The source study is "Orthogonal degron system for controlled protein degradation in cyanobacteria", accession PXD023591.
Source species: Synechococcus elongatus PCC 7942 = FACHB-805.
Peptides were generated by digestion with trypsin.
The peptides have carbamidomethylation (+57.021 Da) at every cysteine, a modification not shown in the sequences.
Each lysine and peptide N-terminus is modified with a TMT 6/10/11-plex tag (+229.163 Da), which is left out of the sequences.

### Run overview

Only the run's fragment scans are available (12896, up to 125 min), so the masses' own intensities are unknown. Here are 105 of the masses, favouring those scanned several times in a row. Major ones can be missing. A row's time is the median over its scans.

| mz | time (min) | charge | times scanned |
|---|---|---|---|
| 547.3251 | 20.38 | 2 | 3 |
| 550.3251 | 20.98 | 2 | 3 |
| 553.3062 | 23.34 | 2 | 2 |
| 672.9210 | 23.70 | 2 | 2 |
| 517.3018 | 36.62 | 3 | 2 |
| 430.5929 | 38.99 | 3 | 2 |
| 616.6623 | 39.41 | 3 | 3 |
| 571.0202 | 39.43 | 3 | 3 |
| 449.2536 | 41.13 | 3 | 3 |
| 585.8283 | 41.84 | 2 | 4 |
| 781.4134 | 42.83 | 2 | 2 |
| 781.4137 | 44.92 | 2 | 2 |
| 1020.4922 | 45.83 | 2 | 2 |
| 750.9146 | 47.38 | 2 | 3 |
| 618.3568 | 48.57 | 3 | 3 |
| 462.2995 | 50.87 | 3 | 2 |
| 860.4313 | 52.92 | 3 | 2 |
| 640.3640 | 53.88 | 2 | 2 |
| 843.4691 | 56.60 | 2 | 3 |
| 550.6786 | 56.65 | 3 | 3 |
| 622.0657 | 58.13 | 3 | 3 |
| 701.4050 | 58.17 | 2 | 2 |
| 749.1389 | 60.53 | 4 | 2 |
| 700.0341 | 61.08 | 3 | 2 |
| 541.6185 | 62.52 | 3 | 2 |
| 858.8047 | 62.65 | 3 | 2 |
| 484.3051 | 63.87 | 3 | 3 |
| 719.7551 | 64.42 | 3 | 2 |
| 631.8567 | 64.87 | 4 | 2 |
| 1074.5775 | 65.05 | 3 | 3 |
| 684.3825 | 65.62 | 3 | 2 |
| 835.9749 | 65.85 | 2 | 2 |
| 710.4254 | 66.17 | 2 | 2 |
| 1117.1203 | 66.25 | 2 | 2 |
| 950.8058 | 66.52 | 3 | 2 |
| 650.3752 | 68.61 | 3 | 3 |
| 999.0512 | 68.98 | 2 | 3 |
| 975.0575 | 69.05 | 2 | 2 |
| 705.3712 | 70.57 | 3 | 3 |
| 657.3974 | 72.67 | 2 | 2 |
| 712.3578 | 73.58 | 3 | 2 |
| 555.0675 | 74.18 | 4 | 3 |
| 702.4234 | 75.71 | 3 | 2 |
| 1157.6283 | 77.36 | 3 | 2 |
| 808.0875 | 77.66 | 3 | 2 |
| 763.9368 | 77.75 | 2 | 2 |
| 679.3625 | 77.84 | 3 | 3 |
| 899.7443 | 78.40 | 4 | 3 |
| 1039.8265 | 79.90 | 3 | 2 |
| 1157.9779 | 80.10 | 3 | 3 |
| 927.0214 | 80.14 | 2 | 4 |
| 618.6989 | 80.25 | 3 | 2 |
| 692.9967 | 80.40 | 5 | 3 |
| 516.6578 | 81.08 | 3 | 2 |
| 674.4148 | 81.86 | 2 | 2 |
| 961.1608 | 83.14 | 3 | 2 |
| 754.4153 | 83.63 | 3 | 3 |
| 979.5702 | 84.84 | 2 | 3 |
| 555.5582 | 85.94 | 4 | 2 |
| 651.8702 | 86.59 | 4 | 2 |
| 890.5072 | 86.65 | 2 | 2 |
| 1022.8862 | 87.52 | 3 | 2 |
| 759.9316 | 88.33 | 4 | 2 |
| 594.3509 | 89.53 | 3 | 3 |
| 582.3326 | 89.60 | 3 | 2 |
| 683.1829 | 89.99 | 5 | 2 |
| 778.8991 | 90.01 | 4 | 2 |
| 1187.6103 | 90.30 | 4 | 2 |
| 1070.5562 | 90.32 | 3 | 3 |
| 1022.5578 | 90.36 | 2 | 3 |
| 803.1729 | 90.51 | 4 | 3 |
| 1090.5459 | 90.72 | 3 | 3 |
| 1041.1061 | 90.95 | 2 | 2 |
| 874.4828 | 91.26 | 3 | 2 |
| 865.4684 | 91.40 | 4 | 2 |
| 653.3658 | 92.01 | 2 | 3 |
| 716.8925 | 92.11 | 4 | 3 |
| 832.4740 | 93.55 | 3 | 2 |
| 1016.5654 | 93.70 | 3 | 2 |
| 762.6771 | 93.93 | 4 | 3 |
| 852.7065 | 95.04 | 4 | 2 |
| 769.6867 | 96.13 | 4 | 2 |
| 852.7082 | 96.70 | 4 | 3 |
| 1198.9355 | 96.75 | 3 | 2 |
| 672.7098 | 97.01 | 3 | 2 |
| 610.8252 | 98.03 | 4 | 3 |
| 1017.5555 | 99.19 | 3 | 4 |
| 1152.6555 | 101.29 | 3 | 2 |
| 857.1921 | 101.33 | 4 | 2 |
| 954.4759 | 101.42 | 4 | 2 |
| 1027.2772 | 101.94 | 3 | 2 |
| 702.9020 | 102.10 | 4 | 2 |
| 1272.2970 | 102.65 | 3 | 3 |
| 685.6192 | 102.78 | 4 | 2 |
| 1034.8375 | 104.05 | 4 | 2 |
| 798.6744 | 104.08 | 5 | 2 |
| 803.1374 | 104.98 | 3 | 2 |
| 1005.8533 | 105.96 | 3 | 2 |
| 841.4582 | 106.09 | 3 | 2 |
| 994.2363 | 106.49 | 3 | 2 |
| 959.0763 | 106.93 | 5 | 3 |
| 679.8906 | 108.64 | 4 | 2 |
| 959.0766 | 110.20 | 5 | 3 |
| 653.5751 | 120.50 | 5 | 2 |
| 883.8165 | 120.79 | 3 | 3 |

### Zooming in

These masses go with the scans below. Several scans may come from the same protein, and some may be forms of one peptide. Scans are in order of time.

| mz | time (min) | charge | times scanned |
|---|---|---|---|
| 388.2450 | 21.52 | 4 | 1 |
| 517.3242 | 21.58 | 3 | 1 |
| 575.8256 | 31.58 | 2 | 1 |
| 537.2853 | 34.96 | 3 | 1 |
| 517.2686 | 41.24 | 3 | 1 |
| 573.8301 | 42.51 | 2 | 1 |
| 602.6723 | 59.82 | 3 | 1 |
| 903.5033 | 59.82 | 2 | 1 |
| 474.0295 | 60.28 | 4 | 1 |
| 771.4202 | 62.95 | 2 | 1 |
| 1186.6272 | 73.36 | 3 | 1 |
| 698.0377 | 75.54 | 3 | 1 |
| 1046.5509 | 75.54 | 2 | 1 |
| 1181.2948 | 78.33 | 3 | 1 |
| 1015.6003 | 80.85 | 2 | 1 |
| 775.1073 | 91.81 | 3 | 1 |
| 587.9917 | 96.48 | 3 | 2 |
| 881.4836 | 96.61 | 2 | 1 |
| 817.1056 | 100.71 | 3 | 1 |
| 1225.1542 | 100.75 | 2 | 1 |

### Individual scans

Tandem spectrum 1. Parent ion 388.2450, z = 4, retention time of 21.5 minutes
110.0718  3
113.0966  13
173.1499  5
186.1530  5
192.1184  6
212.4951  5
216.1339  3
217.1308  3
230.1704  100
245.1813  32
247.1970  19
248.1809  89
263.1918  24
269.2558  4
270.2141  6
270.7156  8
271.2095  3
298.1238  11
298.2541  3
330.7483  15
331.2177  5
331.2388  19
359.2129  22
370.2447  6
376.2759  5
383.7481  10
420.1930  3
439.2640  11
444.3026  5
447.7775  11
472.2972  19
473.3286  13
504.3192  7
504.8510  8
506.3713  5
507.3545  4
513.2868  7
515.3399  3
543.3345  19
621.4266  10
Fragment ions:
imm(H) 110.0718
whole tag 230.1704
a(1)+ 331.2177
b(1)+ 359.2129
y(1)+ 376.2759
y(4)++ 383.7481
y(5)-NH3++ 439.2640
a(2)+ 444.3026
y(5)++ 447.7775
b(2)+ 472.2972
y(2)+ 473.3286
y(6)++ 504.3192
a(3)+ 515.3399
b(3)+ 543.3345
Possible identities: {"ELALQHRPK": "near certain"}
Source protein: Serine hydroxymethyltransferase (glyA, Q31RK5)

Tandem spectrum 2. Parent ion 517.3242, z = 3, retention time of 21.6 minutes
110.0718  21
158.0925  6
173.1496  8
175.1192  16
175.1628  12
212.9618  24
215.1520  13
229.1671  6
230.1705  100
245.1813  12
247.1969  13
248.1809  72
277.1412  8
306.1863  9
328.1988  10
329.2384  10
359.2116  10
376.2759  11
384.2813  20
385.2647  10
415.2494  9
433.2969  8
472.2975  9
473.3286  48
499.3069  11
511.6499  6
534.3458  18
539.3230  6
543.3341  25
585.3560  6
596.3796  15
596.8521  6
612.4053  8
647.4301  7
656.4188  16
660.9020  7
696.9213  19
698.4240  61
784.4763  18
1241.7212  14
Same neutral mass as scan 1, at another charge and at about the same time. Shared peaks include scan 1's b(1)+, b(2)+, b(3)+, y(1)+ and y(2)+.
Fragment ions:
imm(H) 110.0718
whole tag 230.1705
b(1)+ 359.2116
y(1)+ 376.2759
b(2)+ 472.2975
y(2)+ 473.3286
parent-NH3+++ 511.6499
b(7)++ 539.3230
b(3)+ 543.3341
y(8)++ 596.3796
y(3)-NH3+ 612.4053
b(4)+ 656.4188
b(5)+ 784.4763
Possible identities: {"ELALQHRPK": "near certain"}
Source protein: Serine hydroxymethyltransferase (glyA, Q31RK5)

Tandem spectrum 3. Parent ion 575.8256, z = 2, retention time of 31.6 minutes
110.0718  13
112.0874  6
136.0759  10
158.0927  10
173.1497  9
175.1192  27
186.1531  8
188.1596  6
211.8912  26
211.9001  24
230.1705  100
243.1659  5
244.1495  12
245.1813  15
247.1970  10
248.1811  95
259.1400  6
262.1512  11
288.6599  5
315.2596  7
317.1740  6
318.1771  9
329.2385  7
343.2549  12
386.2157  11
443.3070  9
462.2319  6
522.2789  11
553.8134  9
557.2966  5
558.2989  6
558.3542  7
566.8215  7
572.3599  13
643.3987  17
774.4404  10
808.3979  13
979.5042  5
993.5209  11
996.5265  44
Fragment ions:
imm(R-NH3) 112.0874
y(1)-NH3+ 158.0927
y(1)+ 175.1192
whole tag 230.1705
y(2)-NH3+ 259.1400
a(1)+ 315.2596
b(1)+ 343.2549
parent-H2O++ 566.8215
b(4)+ 572.3599
b(5)+ 643.3987
b(6)+ 774.4404
y(8)+ 808.3979
Possible identities: {"LGTAAMTTR": "near certain"}
Source protein: Serine hydroxymethyltransferase (glyA, Q31RK5)

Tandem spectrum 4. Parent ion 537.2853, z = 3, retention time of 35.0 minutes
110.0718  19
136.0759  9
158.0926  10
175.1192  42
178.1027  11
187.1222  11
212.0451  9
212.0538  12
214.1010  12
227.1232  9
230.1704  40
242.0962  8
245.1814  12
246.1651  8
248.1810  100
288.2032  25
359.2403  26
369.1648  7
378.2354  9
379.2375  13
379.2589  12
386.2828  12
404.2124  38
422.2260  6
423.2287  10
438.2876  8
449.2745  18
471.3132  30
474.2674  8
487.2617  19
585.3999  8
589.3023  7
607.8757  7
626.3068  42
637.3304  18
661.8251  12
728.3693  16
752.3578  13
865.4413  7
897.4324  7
Fragment ions:
imm(Y) 136.0759
y(1)-NH3+ 158.0926
y(1)+ 175.1192
whole tag 230.1704
y(2)+ 288.2032
y(3)+ 359.2403
y(4)+ 474.2674
b(6)++ 487.2617
b(3)+ 589.3023
b(8)++ 626.3068
y(5)+ 637.3304
b(9)++ 661.8251
y(6)+ 752.3578
y(7)+ 865.4413
Possible identities: {"ETERLDYDAIR": "near certain"}
Source protein: Serine hydroxymethyltransferase (glyA, Q31RK5)

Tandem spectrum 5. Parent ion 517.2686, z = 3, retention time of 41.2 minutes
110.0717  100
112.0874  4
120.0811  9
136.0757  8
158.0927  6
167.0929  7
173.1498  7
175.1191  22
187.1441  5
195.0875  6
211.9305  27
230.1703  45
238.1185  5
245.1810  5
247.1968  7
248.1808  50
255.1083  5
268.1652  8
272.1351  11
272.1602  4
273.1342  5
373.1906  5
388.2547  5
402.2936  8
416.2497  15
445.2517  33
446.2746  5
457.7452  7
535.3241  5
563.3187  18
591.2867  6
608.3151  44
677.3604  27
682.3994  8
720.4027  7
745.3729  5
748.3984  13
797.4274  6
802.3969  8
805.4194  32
Fragment ions:
imm(H) 110.0717
imm(R-NH3) 112.0874
imm(F) 120.0811
imm(Y) 136.0757
y(1)-NH3+ 158.0927
int(GH-CO) 167.0929
y(1)+ 175.1191
int(GH) 195.0875
whole tag 230.1703
y(2)-NH3+ 272.1351
y(6)++ 373.1906
a(1)+ 388.2547
b(1)+ 416.2497
y(4)+ 445.2517
a(2)+ 535.3241
b(2)+ 563.3187
y(5)-NH3+ 591.2867
y(5)+ 608.3151
b(3)+ 677.3604
a(4)+ 720.4027
y(6)+ 745.3729
b(4)+ 748.3984
y(7)+ 802.3969
b(5)+ 805.4194
Possible identities: {"WFNAGHYGVNR": "near certain"}
Source protein: Serine hydroxymethyltransferase (glyA, Q31RK5)

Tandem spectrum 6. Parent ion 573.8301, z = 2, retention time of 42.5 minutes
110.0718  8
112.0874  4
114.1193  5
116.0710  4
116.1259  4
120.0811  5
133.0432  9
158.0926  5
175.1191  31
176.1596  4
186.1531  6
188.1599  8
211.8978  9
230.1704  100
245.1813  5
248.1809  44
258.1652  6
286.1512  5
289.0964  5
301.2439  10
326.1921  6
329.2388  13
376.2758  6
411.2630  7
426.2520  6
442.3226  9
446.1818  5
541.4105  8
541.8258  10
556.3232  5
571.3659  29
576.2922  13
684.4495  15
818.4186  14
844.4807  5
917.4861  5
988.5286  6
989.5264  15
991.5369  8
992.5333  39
Fragment ions:
imm(R-NH3) 112.0874
imm(C(cam)) 133.0432
y(1)-NH3+ 158.0926
y(1)+ 175.1191
whole tag 230.1704
y(2)-NH3+ 286.1512
a(1)+ 301.2439
b(1)+ 329.2388
b(2)+ 442.3226
y(3)-NH3+ 446.1818
b(3)+ 571.3659
y(4)+ 576.2922
b(4)+ 684.4495
y(6)+ 818.4186
b(5)+ 844.4807
Possible identities: {"VLELCQR": "near certain"}
Source protein: Serine hydroxymethyltransferase (glyA, Q31RK5)

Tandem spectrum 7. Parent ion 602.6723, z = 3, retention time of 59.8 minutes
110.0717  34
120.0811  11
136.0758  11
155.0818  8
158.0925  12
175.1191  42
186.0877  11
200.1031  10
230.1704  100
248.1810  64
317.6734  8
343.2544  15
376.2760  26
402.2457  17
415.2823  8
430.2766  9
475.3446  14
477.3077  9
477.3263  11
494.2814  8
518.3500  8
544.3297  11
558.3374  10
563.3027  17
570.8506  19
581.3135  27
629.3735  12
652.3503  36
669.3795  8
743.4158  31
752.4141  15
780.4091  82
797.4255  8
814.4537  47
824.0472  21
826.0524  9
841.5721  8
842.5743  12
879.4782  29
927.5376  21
Fragment ions:
imm(Y) 136.0758
y(1)-NH3+ 158.0925
y(1)+ 175.1191
int(AN) 186.0877
int(AQ) 200.1031
whole tag 230.1704
y(4)+ 430.2766
b(2)+ 494.2814
y(5)+ 558.3374
b(3)-H2O+ 563.3027
b(3)+ 581.3135
y(6)+ 629.3735
b(4)+ 652.3503
y(7)+ 743.4158
a(5)+ 752.4141
b(5)+ 780.4091
y(8)-NH3+ 797.4255
y(8)+ 814.4537
b(6)+ 879.4782
y(9)+ 927.5376
Possible identities: {"TYSAQVIANAQALAR": "near certain"}
Source protein: Serine hydroxymethyltransferase (glyA, Q31RK5)

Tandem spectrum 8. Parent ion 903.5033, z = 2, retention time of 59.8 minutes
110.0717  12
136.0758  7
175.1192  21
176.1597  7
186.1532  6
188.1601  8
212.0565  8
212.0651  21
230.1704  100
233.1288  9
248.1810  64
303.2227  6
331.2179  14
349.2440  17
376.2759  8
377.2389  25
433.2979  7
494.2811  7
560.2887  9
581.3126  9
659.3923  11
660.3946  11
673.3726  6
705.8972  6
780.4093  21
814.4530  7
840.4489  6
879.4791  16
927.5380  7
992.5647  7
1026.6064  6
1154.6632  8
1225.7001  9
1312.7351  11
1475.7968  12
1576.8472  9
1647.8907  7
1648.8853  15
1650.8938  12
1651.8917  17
The same neutral mass as scan 7, in a different charge state and at about the same time. The peaks in common include that scan's b(2)+, b(3)+, b(5)+, b(6)+, y(1)+, y(8)+ and y(9)+.
Fragment ions:
imm(Y) 136.0758
y(1)+ 175.1192
whole tag 230.1704
a(1)+ 303.2227
b(1)+ 331.2179
b(2)+ 494.2811
b(3)+ 581.3126
b(5)+ 780.4093
y(8)+ 814.4530
b(6)+ 879.4791
y(9)+ 927.5380
b(7)+ 992.5647
y(10)+ 1026.6064
y(11)+ 1154.6632
y(12)+ 1225.7001
y(13)+ 1312.7351
y(14)+ 1475.7968
Possible identities: {"TYSAQVIANAQALAR": "near certain"}
Source protein: Serine hydroxymethyltransferase (glyA, Q31RK5)

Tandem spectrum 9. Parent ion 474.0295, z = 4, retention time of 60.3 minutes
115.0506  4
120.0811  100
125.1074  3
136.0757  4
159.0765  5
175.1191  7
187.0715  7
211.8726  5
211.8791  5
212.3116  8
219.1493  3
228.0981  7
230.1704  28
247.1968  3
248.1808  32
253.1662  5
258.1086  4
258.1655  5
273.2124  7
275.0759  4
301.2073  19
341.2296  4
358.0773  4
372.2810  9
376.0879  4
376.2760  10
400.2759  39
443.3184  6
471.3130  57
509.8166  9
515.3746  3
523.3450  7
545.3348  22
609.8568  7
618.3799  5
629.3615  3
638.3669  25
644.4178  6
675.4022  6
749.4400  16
Fragment ions:
imm(F) 120.0811
int(GE-CO) 159.0765
int(GE) 187.0715
whole tag 230.1704
int(GEA) 258.1086
a(1)+ 273.2124
b(1)+ 301.2073
int(ALR) 341.2296
a(2)+ 372.2810
y(1)+ 376.2760
b(2)+ 400.2759
a(3)+ 443.3184
b(3)+ 471.3130
y(6)++ 509.8166
y(2)+ 523.3450
y(7)++ 545.3348
y(8)++ 609.8568
b(4)+ 618.3799
y(9)-H2O++ 629.3615
y(9)++ 638.3669
b(5)+ 675.4022
y(4)+ 749.4400
Possible identities: {"AVAFGEALRPEFK": "near certain"}
Source protein: Serine hydroxymethyltransferase (glyA, Q31RK5)

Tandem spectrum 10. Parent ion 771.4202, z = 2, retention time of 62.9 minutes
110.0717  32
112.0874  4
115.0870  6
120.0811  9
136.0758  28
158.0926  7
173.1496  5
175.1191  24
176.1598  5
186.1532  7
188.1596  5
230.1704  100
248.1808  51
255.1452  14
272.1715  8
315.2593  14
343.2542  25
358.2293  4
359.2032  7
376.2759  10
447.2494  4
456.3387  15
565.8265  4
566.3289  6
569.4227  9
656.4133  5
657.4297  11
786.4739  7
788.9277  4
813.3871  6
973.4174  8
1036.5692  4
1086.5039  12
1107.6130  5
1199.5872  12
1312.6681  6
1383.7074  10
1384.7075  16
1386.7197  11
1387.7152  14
Fragment ions:
imm(R-NH3) 112.0874
imm(Y) 136.0758
y(1)-NH3+ 158.0926
y(1)+ 175.1191
whole tag 230.1704
y(2)-NH3+ 255.1452
y(2)+ 272.1715
a(1)+ 315.2593
b(1)+ 343.2542
b(2)+ 456.3387
b(3)+ 569.4227
b(5)+ 786.4739
y(7)+ 813.3871
y(8)+ 973.4174
b(7)+ 1036.5692
y(9)+ 1086.5039
b(8)+ 1107.6130
y(10)+ 1199.5872
Possible identities: {"LIICGYSAYPR": "near certain"}
Source protein: Serine hydroxymethyltransferase (glyA, Q31RK5)

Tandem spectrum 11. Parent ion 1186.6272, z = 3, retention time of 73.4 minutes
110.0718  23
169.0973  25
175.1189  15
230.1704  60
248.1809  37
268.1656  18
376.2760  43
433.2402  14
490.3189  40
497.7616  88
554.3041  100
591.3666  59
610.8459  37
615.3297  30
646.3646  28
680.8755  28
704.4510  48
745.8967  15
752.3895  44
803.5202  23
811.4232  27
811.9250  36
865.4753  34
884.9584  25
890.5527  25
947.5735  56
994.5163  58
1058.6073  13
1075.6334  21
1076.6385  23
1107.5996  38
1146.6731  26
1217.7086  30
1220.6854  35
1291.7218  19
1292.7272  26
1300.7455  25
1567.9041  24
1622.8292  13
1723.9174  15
Fragment ions:
imm(H) 110.0718
int(PA) 169.0973
whole tag 230.1704
int(PAV) 268.1656
y(1)+ 376.2760
b(5)++ 433.2402
y(2)+ 490.3189
b(6)++ 497.7616
b(7)++ 554.3041
y(3)+ 591.3666
b(8)++ 610.8459
b(3)+ 615.3297
b(9)++ 646.3646
b(10)-H2O++ 680.8755
y(4)+ 704.4510
b(4)+ 752.3895
y(5)+ 803.5202
b(12)++ 811.4232
b(12)++ isotope 811.9250
b(5)+ 865.4753
b(13)++ 884.9584
y(6)+ 890.5527
y(7)+ 947.5735
b(6)+ 994.5163
y(8)-NH3+ 1058.6073
y(8)+ 1075.6334
y(8)+ isotope 1076.6385
b(7)+ 1107.5996
y(9)+ 1146.6731
y(10)+ 1217.7086
b(8)+ 1220.6854
b(9)+ 1291.7218
b(9)+ isotope 1292.7272
y(11)-CH4SO+ 1300.7455
y(14)-CH4SO+ 1567.9041
Possible identities: {"QQEHLELIASENFASPAVM(+15.99)AAQGSVLTNK": "near certain"}
Source protein: Serine hydroxymethyltransferase (glyA, Q31RK5)

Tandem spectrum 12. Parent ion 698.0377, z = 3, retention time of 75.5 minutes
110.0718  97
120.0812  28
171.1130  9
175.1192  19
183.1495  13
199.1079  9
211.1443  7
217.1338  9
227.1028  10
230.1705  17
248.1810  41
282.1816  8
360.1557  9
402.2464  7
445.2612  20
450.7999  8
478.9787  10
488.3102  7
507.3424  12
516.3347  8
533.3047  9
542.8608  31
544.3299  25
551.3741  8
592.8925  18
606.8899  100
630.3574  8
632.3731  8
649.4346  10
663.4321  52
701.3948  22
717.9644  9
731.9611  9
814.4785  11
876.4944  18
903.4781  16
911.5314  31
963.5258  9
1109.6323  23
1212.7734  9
Fragment ions:
imm(F) 120.0812
y(1)+ 175.1192
whole tag 230.1705
int(PFD) 360.1557
b(2)+ 445.2612
a(3)+ 516.3347
y(5)+ 533.3047
b(3)+ 544.3299
y(6)+ 632.3731
y(8)+ 876.4944
b(6)+ 903.4781
y(9)+ 963.5258
Possible identities: {"NTVPFDPESPFVTSGIR": "near certain"}
Source protein: Serine hydroxymethyltransferase (glyA, Q31RK5)

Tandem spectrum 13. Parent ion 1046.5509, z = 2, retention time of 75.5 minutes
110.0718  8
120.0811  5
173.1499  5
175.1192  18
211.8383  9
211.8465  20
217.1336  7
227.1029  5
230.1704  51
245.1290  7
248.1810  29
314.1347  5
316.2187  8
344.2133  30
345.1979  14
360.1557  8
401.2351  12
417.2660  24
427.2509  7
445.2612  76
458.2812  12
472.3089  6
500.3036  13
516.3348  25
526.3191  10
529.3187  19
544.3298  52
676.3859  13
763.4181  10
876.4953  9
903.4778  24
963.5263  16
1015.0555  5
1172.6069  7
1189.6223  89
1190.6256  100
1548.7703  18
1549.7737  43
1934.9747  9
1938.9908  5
Same neutral mass as scan 12, at another charge and at about the same time. Shared peaks include that scan's b(2)+, b(3)+, b(6)+, y(1)+, y(8)+ and y(9)+.
Fragment ions:
imm(F) 120.0811
y(1)+ 175.1192
int(PF-CO) 217.1336
int(PE) 227.1029
whole tag 230.1704
int(PF) 245.1290
int(PES) 314.1347
a(1)+ 316.2187
b(1)+ 344.2133
int(PFD) 360.1557
a(2)+ 417.2660
b(2)-H2O+ 427.2509
b(2)+ 445.2612
a(3)+ 516.3348
b(3)-H2O+ 526.3191
b(3)+ 544.3298
y(8)+ 876.4953
b(6)+ 903.4778
y(9)+ 963.5263
y(11)+ 1189.6223
y(11)+ isotope 1190.6256
y(14)+ 1548.7703
Possible identities: {"NTVPFDPESPFVTSGIR": "very likely"}
Source protein: Serine hydroxymethyltransferase (glyA, Q31RK5)

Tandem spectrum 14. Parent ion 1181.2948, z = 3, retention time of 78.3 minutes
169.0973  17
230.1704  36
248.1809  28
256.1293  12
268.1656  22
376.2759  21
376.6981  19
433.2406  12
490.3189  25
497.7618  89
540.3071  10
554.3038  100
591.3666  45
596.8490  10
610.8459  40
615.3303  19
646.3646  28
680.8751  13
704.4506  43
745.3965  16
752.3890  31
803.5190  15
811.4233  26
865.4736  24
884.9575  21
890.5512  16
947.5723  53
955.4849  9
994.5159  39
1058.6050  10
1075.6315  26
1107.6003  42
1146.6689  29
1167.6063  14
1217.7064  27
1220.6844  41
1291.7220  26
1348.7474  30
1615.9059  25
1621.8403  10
Relative to scan 11, the neutral mass is about 16.00 Da lighter. The peaks in common include that scan's y(3)+, y(4)+, y(5)+, y(6)+, y(7)+, y(8)+, y(9)+ and y(10)+.
Fragment ions:
int(PA) 169.0973
whole tag 230.1704
int(ASP) 256.1293
int(PAV) 268.1656
y(1)+ 376.2759
b(4)++ 376.6981
b(5)++ 433.2406
y(2)+ 490.3189
b(6)++ 497.7618
b(7)++ 554.3038
y(3)+ 591.3666
b(8)++ 610.8459
b(3)+ 615.3303
b(9)++ 646.3646
b(10)-H2O++ 680.8751
y(4)+ 704.4506
b(11)-H2O++ 745.3965
b(4)+ 752.3890
y(5)+ 803.5190
b(12)++ 811.4233
b(5)+ 865.4736
b(13)++ 884.9575
y(6)+ 890.5512
y(7)+ 947.5723
b(15)-NH3++ 955.4849
b(6)+ 994.5159
y(8)-NH3+ 1058.6050
y(8)+ 1075.6315
b(7)+ 1107.6003
y(9)+ 1146.6689
y(10)+ 1217.7064
b(8)+ 1220.6844
b(9)+ 1291.7220
y(11)+ 1348.7474
y(14)+ 1615.9059
b(12)+ 1621.8403
Possible identities: {"QQEHLELIASENFASPAVMAAQGSVLTNK": "near certain"}
Source protein: Serine hydroxymethyltransferase (glyA, Q31RK5)

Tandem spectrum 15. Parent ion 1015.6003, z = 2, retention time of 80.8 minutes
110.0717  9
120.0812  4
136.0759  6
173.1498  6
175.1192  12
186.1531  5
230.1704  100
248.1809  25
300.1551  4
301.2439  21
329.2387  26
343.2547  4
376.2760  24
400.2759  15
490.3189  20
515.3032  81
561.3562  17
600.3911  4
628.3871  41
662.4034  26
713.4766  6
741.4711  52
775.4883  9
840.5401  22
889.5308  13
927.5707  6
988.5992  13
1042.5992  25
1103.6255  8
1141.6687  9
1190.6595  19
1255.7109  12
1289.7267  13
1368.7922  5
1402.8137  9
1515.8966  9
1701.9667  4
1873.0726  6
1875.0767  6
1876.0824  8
Fragment ions:
whole tag 230.1704
int(ADL) 300.1551
a(1)+ 301.2439
b(1)+ 329.2387
y(1)+ 376.2760
b(2)+ 400.2759
y(2)+ 490.3189
b(3)+ 515.3032
y(3)+ 561.3562
a(4)+ 600.3911
b(4)+ 628.3871
y(4)+ 662.4034
a(5)+ 713.4766
b(5)+ 741.4711
y(5)+ 775.4883
b(6)+ 840.5401
y(6)+ 889.5308
b(7)+ 927.5707
y(7)+ 988.5992
b(8)+ 1042.5992
y(8)+ 1103.6255
b(9)+ 1141.6687
y(9)+ 1190.6595
b(10)+ 1255.7109
y(10)+ 1289.7267
b(11)+ 1368.7922
y(11)+ 1402.8137
y(12)+ 1515.8966
y(14)+ 1701.9667
Possible identities: {"VADLLVSDVNITANK": "near certain"}
Source protein: Serine hydroxymethyltransferase (glyA, Q31RK5)

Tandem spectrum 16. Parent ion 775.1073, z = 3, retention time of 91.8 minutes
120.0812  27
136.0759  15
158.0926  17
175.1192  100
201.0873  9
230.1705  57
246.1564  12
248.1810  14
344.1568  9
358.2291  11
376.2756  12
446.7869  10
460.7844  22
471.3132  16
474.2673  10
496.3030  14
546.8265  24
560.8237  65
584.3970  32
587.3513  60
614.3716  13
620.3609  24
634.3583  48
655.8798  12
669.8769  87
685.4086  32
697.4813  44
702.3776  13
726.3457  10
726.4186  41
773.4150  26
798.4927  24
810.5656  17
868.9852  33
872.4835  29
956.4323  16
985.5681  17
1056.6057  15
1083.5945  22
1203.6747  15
Fragment ions:
imm(F) 120.0812
y(1)-NH3+ 158.0926
y(1)+ 175.1192
int(EA) 201.0873
whole tag 230.1705
y(3)-NH3+ 344.1568
b(4)++ 460.7844
y(4)+ 474.2673
b(5)++ 496.3030
b(6)++ 560.8237
y(5)+ 587.3513
b(7)++ 634.3583
b(8)++ 669.8769
y(6)+ 702.3776
b(9)++ 726.4186
y(7)+ 773.4150
b(12)++ 868.9852
y(8)+ 872.4835
y(9)+ 985.5681
y(10)+ 1056.6057
y(11)+ 1203.6747
Possible identities: {"GFKEAEFAIVADIIADR": "near certain"}
Source protein: Serine hydroxymethyltransferase (glyA, Q31RK5)
Probably mixed in: QLILLAEDQLTEYSTEAR (3+), giving y(2)+ 246.1564, b(2)+ 471.3132, b(3)+ 584.3970, b(4)+ 697.4813, y(6)+ 726.3457, b(5)+ 810.5656, y(8)+ 956.4323

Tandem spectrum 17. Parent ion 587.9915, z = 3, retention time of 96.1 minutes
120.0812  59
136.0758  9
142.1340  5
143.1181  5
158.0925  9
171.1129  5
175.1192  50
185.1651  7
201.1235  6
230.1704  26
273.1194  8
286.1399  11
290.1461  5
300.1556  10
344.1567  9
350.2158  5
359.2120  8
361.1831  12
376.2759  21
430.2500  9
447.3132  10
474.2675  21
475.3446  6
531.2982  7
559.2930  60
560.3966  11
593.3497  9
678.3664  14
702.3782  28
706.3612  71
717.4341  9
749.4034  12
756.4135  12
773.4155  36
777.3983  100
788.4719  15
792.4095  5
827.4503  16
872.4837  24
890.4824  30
Against scan 16, the neutral mass is about 561.35 Da lighter. The peaks in common include scan 16's y(1)+, y(4)+, y(6)+, y(7)+ and y(8)+.
Fragment ions:
imm(F) 120.0812
int(VA-CO) 143.1181
y(1)-NH3+ 158.0925
int(VA) 171.1129
y(1)+ 175.1192
whole tag 230.1704
y(2)-NH3+ 273.1194
int(VAD) 286.1399
y(2)+ 290.1461
int(ADI) 300.1556
y(3)-NH3+ 344.1567
b(1)+ 359.2120
y(3)+ 361.1831
b(2)+ 430.2500
y(4)+ 474.2675
a(3)+ 531.2982
b(3)+ 559.2930
a(4)+ 678.3664
y(6)+ 702.3782
b(4)+ 706.3612
a(5)+ 749.4034
y(7)+ 773.4155
b(5)+ 777.3983
y(8)+ 872.4837
b(6)+ 890.4824
Possible identities: {"EAEFAIVADIIADR": "near certain"}
Source protein: Serine hydroxymethyltransferase (glyA, Q31RK5)

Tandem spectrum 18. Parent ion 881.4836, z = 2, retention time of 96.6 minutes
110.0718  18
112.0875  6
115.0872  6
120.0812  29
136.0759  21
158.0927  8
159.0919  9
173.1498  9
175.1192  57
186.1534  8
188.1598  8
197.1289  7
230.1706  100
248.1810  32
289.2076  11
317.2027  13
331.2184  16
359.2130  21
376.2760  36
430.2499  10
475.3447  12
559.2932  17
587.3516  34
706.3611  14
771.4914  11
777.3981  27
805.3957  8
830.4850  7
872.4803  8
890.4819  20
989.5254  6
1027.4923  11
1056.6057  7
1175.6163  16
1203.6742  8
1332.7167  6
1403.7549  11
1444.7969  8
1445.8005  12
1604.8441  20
Same neutral mass as scan 17, in a different charge state. Shared peaks include scan 17's b(1)+, b(2)+, b(3)+, b(4)+, b(5)+, b(6)+, y(1)+ and y(8)+.
Fragment ions:
imm(R-NH3) 112.0875
imm(F) 120.0812
y(1)-NH3+ 158.0927
y(1)+ 175.1192
whole tag 230.1706
a(1)+ 331.2184
b(1)+ 359.2130
b(2)+ 430.2499
b(3)+ 559.2932
y(5)+ 587.3516
b(4)+ 706.3611
b(5)+ 777.3981
y(8)+ 872.4803
b(6)+ 890.4819
y(10)+ 1056.6057
b(9)+ 1175.6163
y(11)+ 1203.6742
y(12)+ 1332.7167
y(13)+ 1403.7549
Possible identities: {"EAEFAIVADIIADR": "near certain"}
Source protein: Serine hydroxymethyltransferase (glyA, Q31RK5)

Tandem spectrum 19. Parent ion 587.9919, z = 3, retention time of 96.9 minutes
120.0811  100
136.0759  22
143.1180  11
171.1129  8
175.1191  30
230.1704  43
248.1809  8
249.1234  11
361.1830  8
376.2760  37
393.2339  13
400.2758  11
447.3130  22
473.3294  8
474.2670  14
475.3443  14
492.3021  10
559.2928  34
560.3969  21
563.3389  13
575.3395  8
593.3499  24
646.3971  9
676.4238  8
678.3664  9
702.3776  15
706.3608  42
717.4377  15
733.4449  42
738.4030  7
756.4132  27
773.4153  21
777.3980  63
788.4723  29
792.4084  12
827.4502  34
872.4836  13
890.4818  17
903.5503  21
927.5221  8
The same precursor as scan 17. The peaks in common include that scan's b(5)+, b(6)+, y(1)+, y(3)+, y(4)+, y(6)+, y(7)+ and y(8)+.
Fragment ions:
imm(F) 120.0811
int(VA-CO) 143.1180
int(VA) 171.1129
y(1)+ 175.1191
whole tag 230.1704
y(3)+ 361.1830
y(4)+ 474.2670
b(3)+ 559.2928
a(4)+ 678.3664
y(6)+ 702.3776
b(4)+ 706.3608
y(7)+ 773.4153
b(5)+ 777.3980
y(8)+ 872.4836
b(6)+ 890.4818
Possible identities: {"EAEFAIVADIIADR": "near certain"}
Source protein: Serine hydroxymethyltransferase (glyA, Q31RK5)

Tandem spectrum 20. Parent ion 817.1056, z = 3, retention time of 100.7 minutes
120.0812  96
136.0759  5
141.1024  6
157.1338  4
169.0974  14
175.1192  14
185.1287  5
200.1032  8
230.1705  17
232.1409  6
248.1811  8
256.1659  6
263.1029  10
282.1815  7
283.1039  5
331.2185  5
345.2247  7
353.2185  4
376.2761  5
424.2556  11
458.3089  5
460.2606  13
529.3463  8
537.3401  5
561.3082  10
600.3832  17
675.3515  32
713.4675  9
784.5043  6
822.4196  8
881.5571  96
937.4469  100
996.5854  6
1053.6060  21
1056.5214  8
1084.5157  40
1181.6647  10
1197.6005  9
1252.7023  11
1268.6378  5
Fragment ions:
imm(F) 120.0812
int(PA-CO) 141.1024
int(LA-CO) 157.1338
int(PA) 169.0974
y(1)+ 175.1192
int(LA) 185.1287
int(AQ) 200.1032
whole tag 230.1705
y(2)+ 232.1409
int(AIA) 256.1659
int(FD) 263.1029
int(PAI) 282.1815
b(1)+ 331.2185
y(3)+ 345.2247
int(PAIA) 353.2185
int(PAIAA) 424.2556
y(4)+ 458.3089
b(2)+ 460.2606
y(5)+ 529.3463
int(PAIAAI) 537.3401
b(3)+ 561.3082
y(6)+ 600.3832
b(4)+ 675.3515
y(7)+ 713.4675
y(8)+ 784.5043
b(5)+ 822.4196
y(9)+ 881.5571
b(6)+ 937.4469
y(10)+ 996.5854
y(11)+ 1053.6060
a(7)+ 1056.5214
b(7)+ 1084.5157
y(12)+ 1181.6647
b(8)+ 1197.6005
y(13)+ 1252.7023
b(9)+ 1268.6378
Possible identities: {"TETNFDFLAQGDPAIAAIIGR": "near certain"}
Source protein: Serine hydroxymethyltransferase (glyA, Q31RK5)

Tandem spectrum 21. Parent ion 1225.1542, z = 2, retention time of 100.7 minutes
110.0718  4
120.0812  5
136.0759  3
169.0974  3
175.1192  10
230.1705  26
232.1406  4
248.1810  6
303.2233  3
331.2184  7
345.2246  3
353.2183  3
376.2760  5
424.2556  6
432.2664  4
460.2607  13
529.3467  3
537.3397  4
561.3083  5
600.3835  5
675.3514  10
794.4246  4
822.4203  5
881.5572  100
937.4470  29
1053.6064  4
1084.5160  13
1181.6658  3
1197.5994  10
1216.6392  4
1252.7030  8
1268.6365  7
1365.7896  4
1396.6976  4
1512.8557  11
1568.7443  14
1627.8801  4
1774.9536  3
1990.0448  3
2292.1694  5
Same neutral mass as scan 20, in a different charge state and at about the same time. Recurring here: that scan's y(2)+, y(3)+, y(5)+, y(6)+, y(9)+, y(11)+, y(12)+ and y(13)+.
Fragment ions:
imm(F) 120.0812
int(PA) 169.0974
y(1)+ 175.1192
whole tag 230.1705
y(2)+ 232.1406
a(1)+ 303.2233
b(1)+ 331.2184
y(3)+ 345.2246
int(PAIA) 353.2183
int(PAIAA) 424.2556
a(2)+ 432.2664
b(2)+ 460.2607
y(5)+ 529.3467
int(PAIAAI) 537.3397
b(3)+ 561.3083
y(6)+ 600.3835
b(4)+ 675.3514
a(5)+ 794.4246
b(5)+ 822.4203
y(9)+ 881.5572
b(6)+ 937.4470
y(11)+ 1053.6064
b(7)+ 1084.5160
y(12)+ 1181.6658
b(8)+ 1197.5994
parent-NH3++ 1216.6392
y(13)+ 1252.7030
b(9)+ 1268.6365
y(14)+ 1365.7896
b(10)+ 1396.6976
y(15)+ 1512.8557
b(12)+ 1568.7443
y(16)+ 1627.8801
y(17)+ 1774.9536
y(19)+ 1990.0448
Possible identities: {"TETNFDFLAQGDPAIAAIIGR": "near certain"}
Source protein: Serine hydroxymethyltransferase (glyA, Q31RK5)

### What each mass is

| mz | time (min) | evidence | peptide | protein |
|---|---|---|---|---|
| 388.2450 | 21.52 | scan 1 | ELALQHRPK | glyA |
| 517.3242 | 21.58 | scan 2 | ELALQHRPK | glyA |
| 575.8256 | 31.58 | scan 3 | LGTAAMTTR | glyA |
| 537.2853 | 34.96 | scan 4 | ETERLDYDAIR | glyA |
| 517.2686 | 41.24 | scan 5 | WFNAGHYGVNR | glyA |
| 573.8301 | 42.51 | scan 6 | VLELCQR | glyA |
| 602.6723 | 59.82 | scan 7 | TYSAQVIANAQALAR | glyA |
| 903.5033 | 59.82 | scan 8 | TYSAQVIANAQALAR | glyA |
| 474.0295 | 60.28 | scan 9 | AVAFGEALRPEFK | glyA |
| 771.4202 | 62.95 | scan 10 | LIICGYSAYPR | glyA |
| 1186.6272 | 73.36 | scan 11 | QQEHLELIASENFASPAVM(+15.99)AAQGSVLTNK | glyA |
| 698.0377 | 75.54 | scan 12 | NTVPFDPESPFVTSGIR | glyA |
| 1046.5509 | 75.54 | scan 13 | NTVPFDPESPFVTSGIR | glyA |
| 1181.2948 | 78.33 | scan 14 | QQEHLELIASENFASPAVMAAQGSVLTNK | glyA |
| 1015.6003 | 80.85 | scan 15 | VADLLVSDVNITANK | glyA |
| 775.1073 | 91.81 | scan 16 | GFKEAEFAIVADIIADR | glyA |
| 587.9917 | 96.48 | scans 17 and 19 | EAEFAIVADIIADR | glyA |
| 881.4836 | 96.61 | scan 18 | EAEFAIVADIIADR | glyA |
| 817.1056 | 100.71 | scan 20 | TETNFDFLAQGDPAIAAIIGR | glyA |
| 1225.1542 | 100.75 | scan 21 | TETNFDFLAQGDPAIAAIIGR | glyA |

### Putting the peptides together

- Scans 1, 2, 3, 4, 5, 6, 7, 8, 9, 10, 11, 12, 13, 14, 15, 16, 17, 18, 19, 20 and 21: 14 peptides of Serine hydroxymethyltransferase (glyA, Q31RK5). These scans cover residues 2-22, 27-55, 140-181, 273-300, 332-389 and 406-412 of its 427 residues.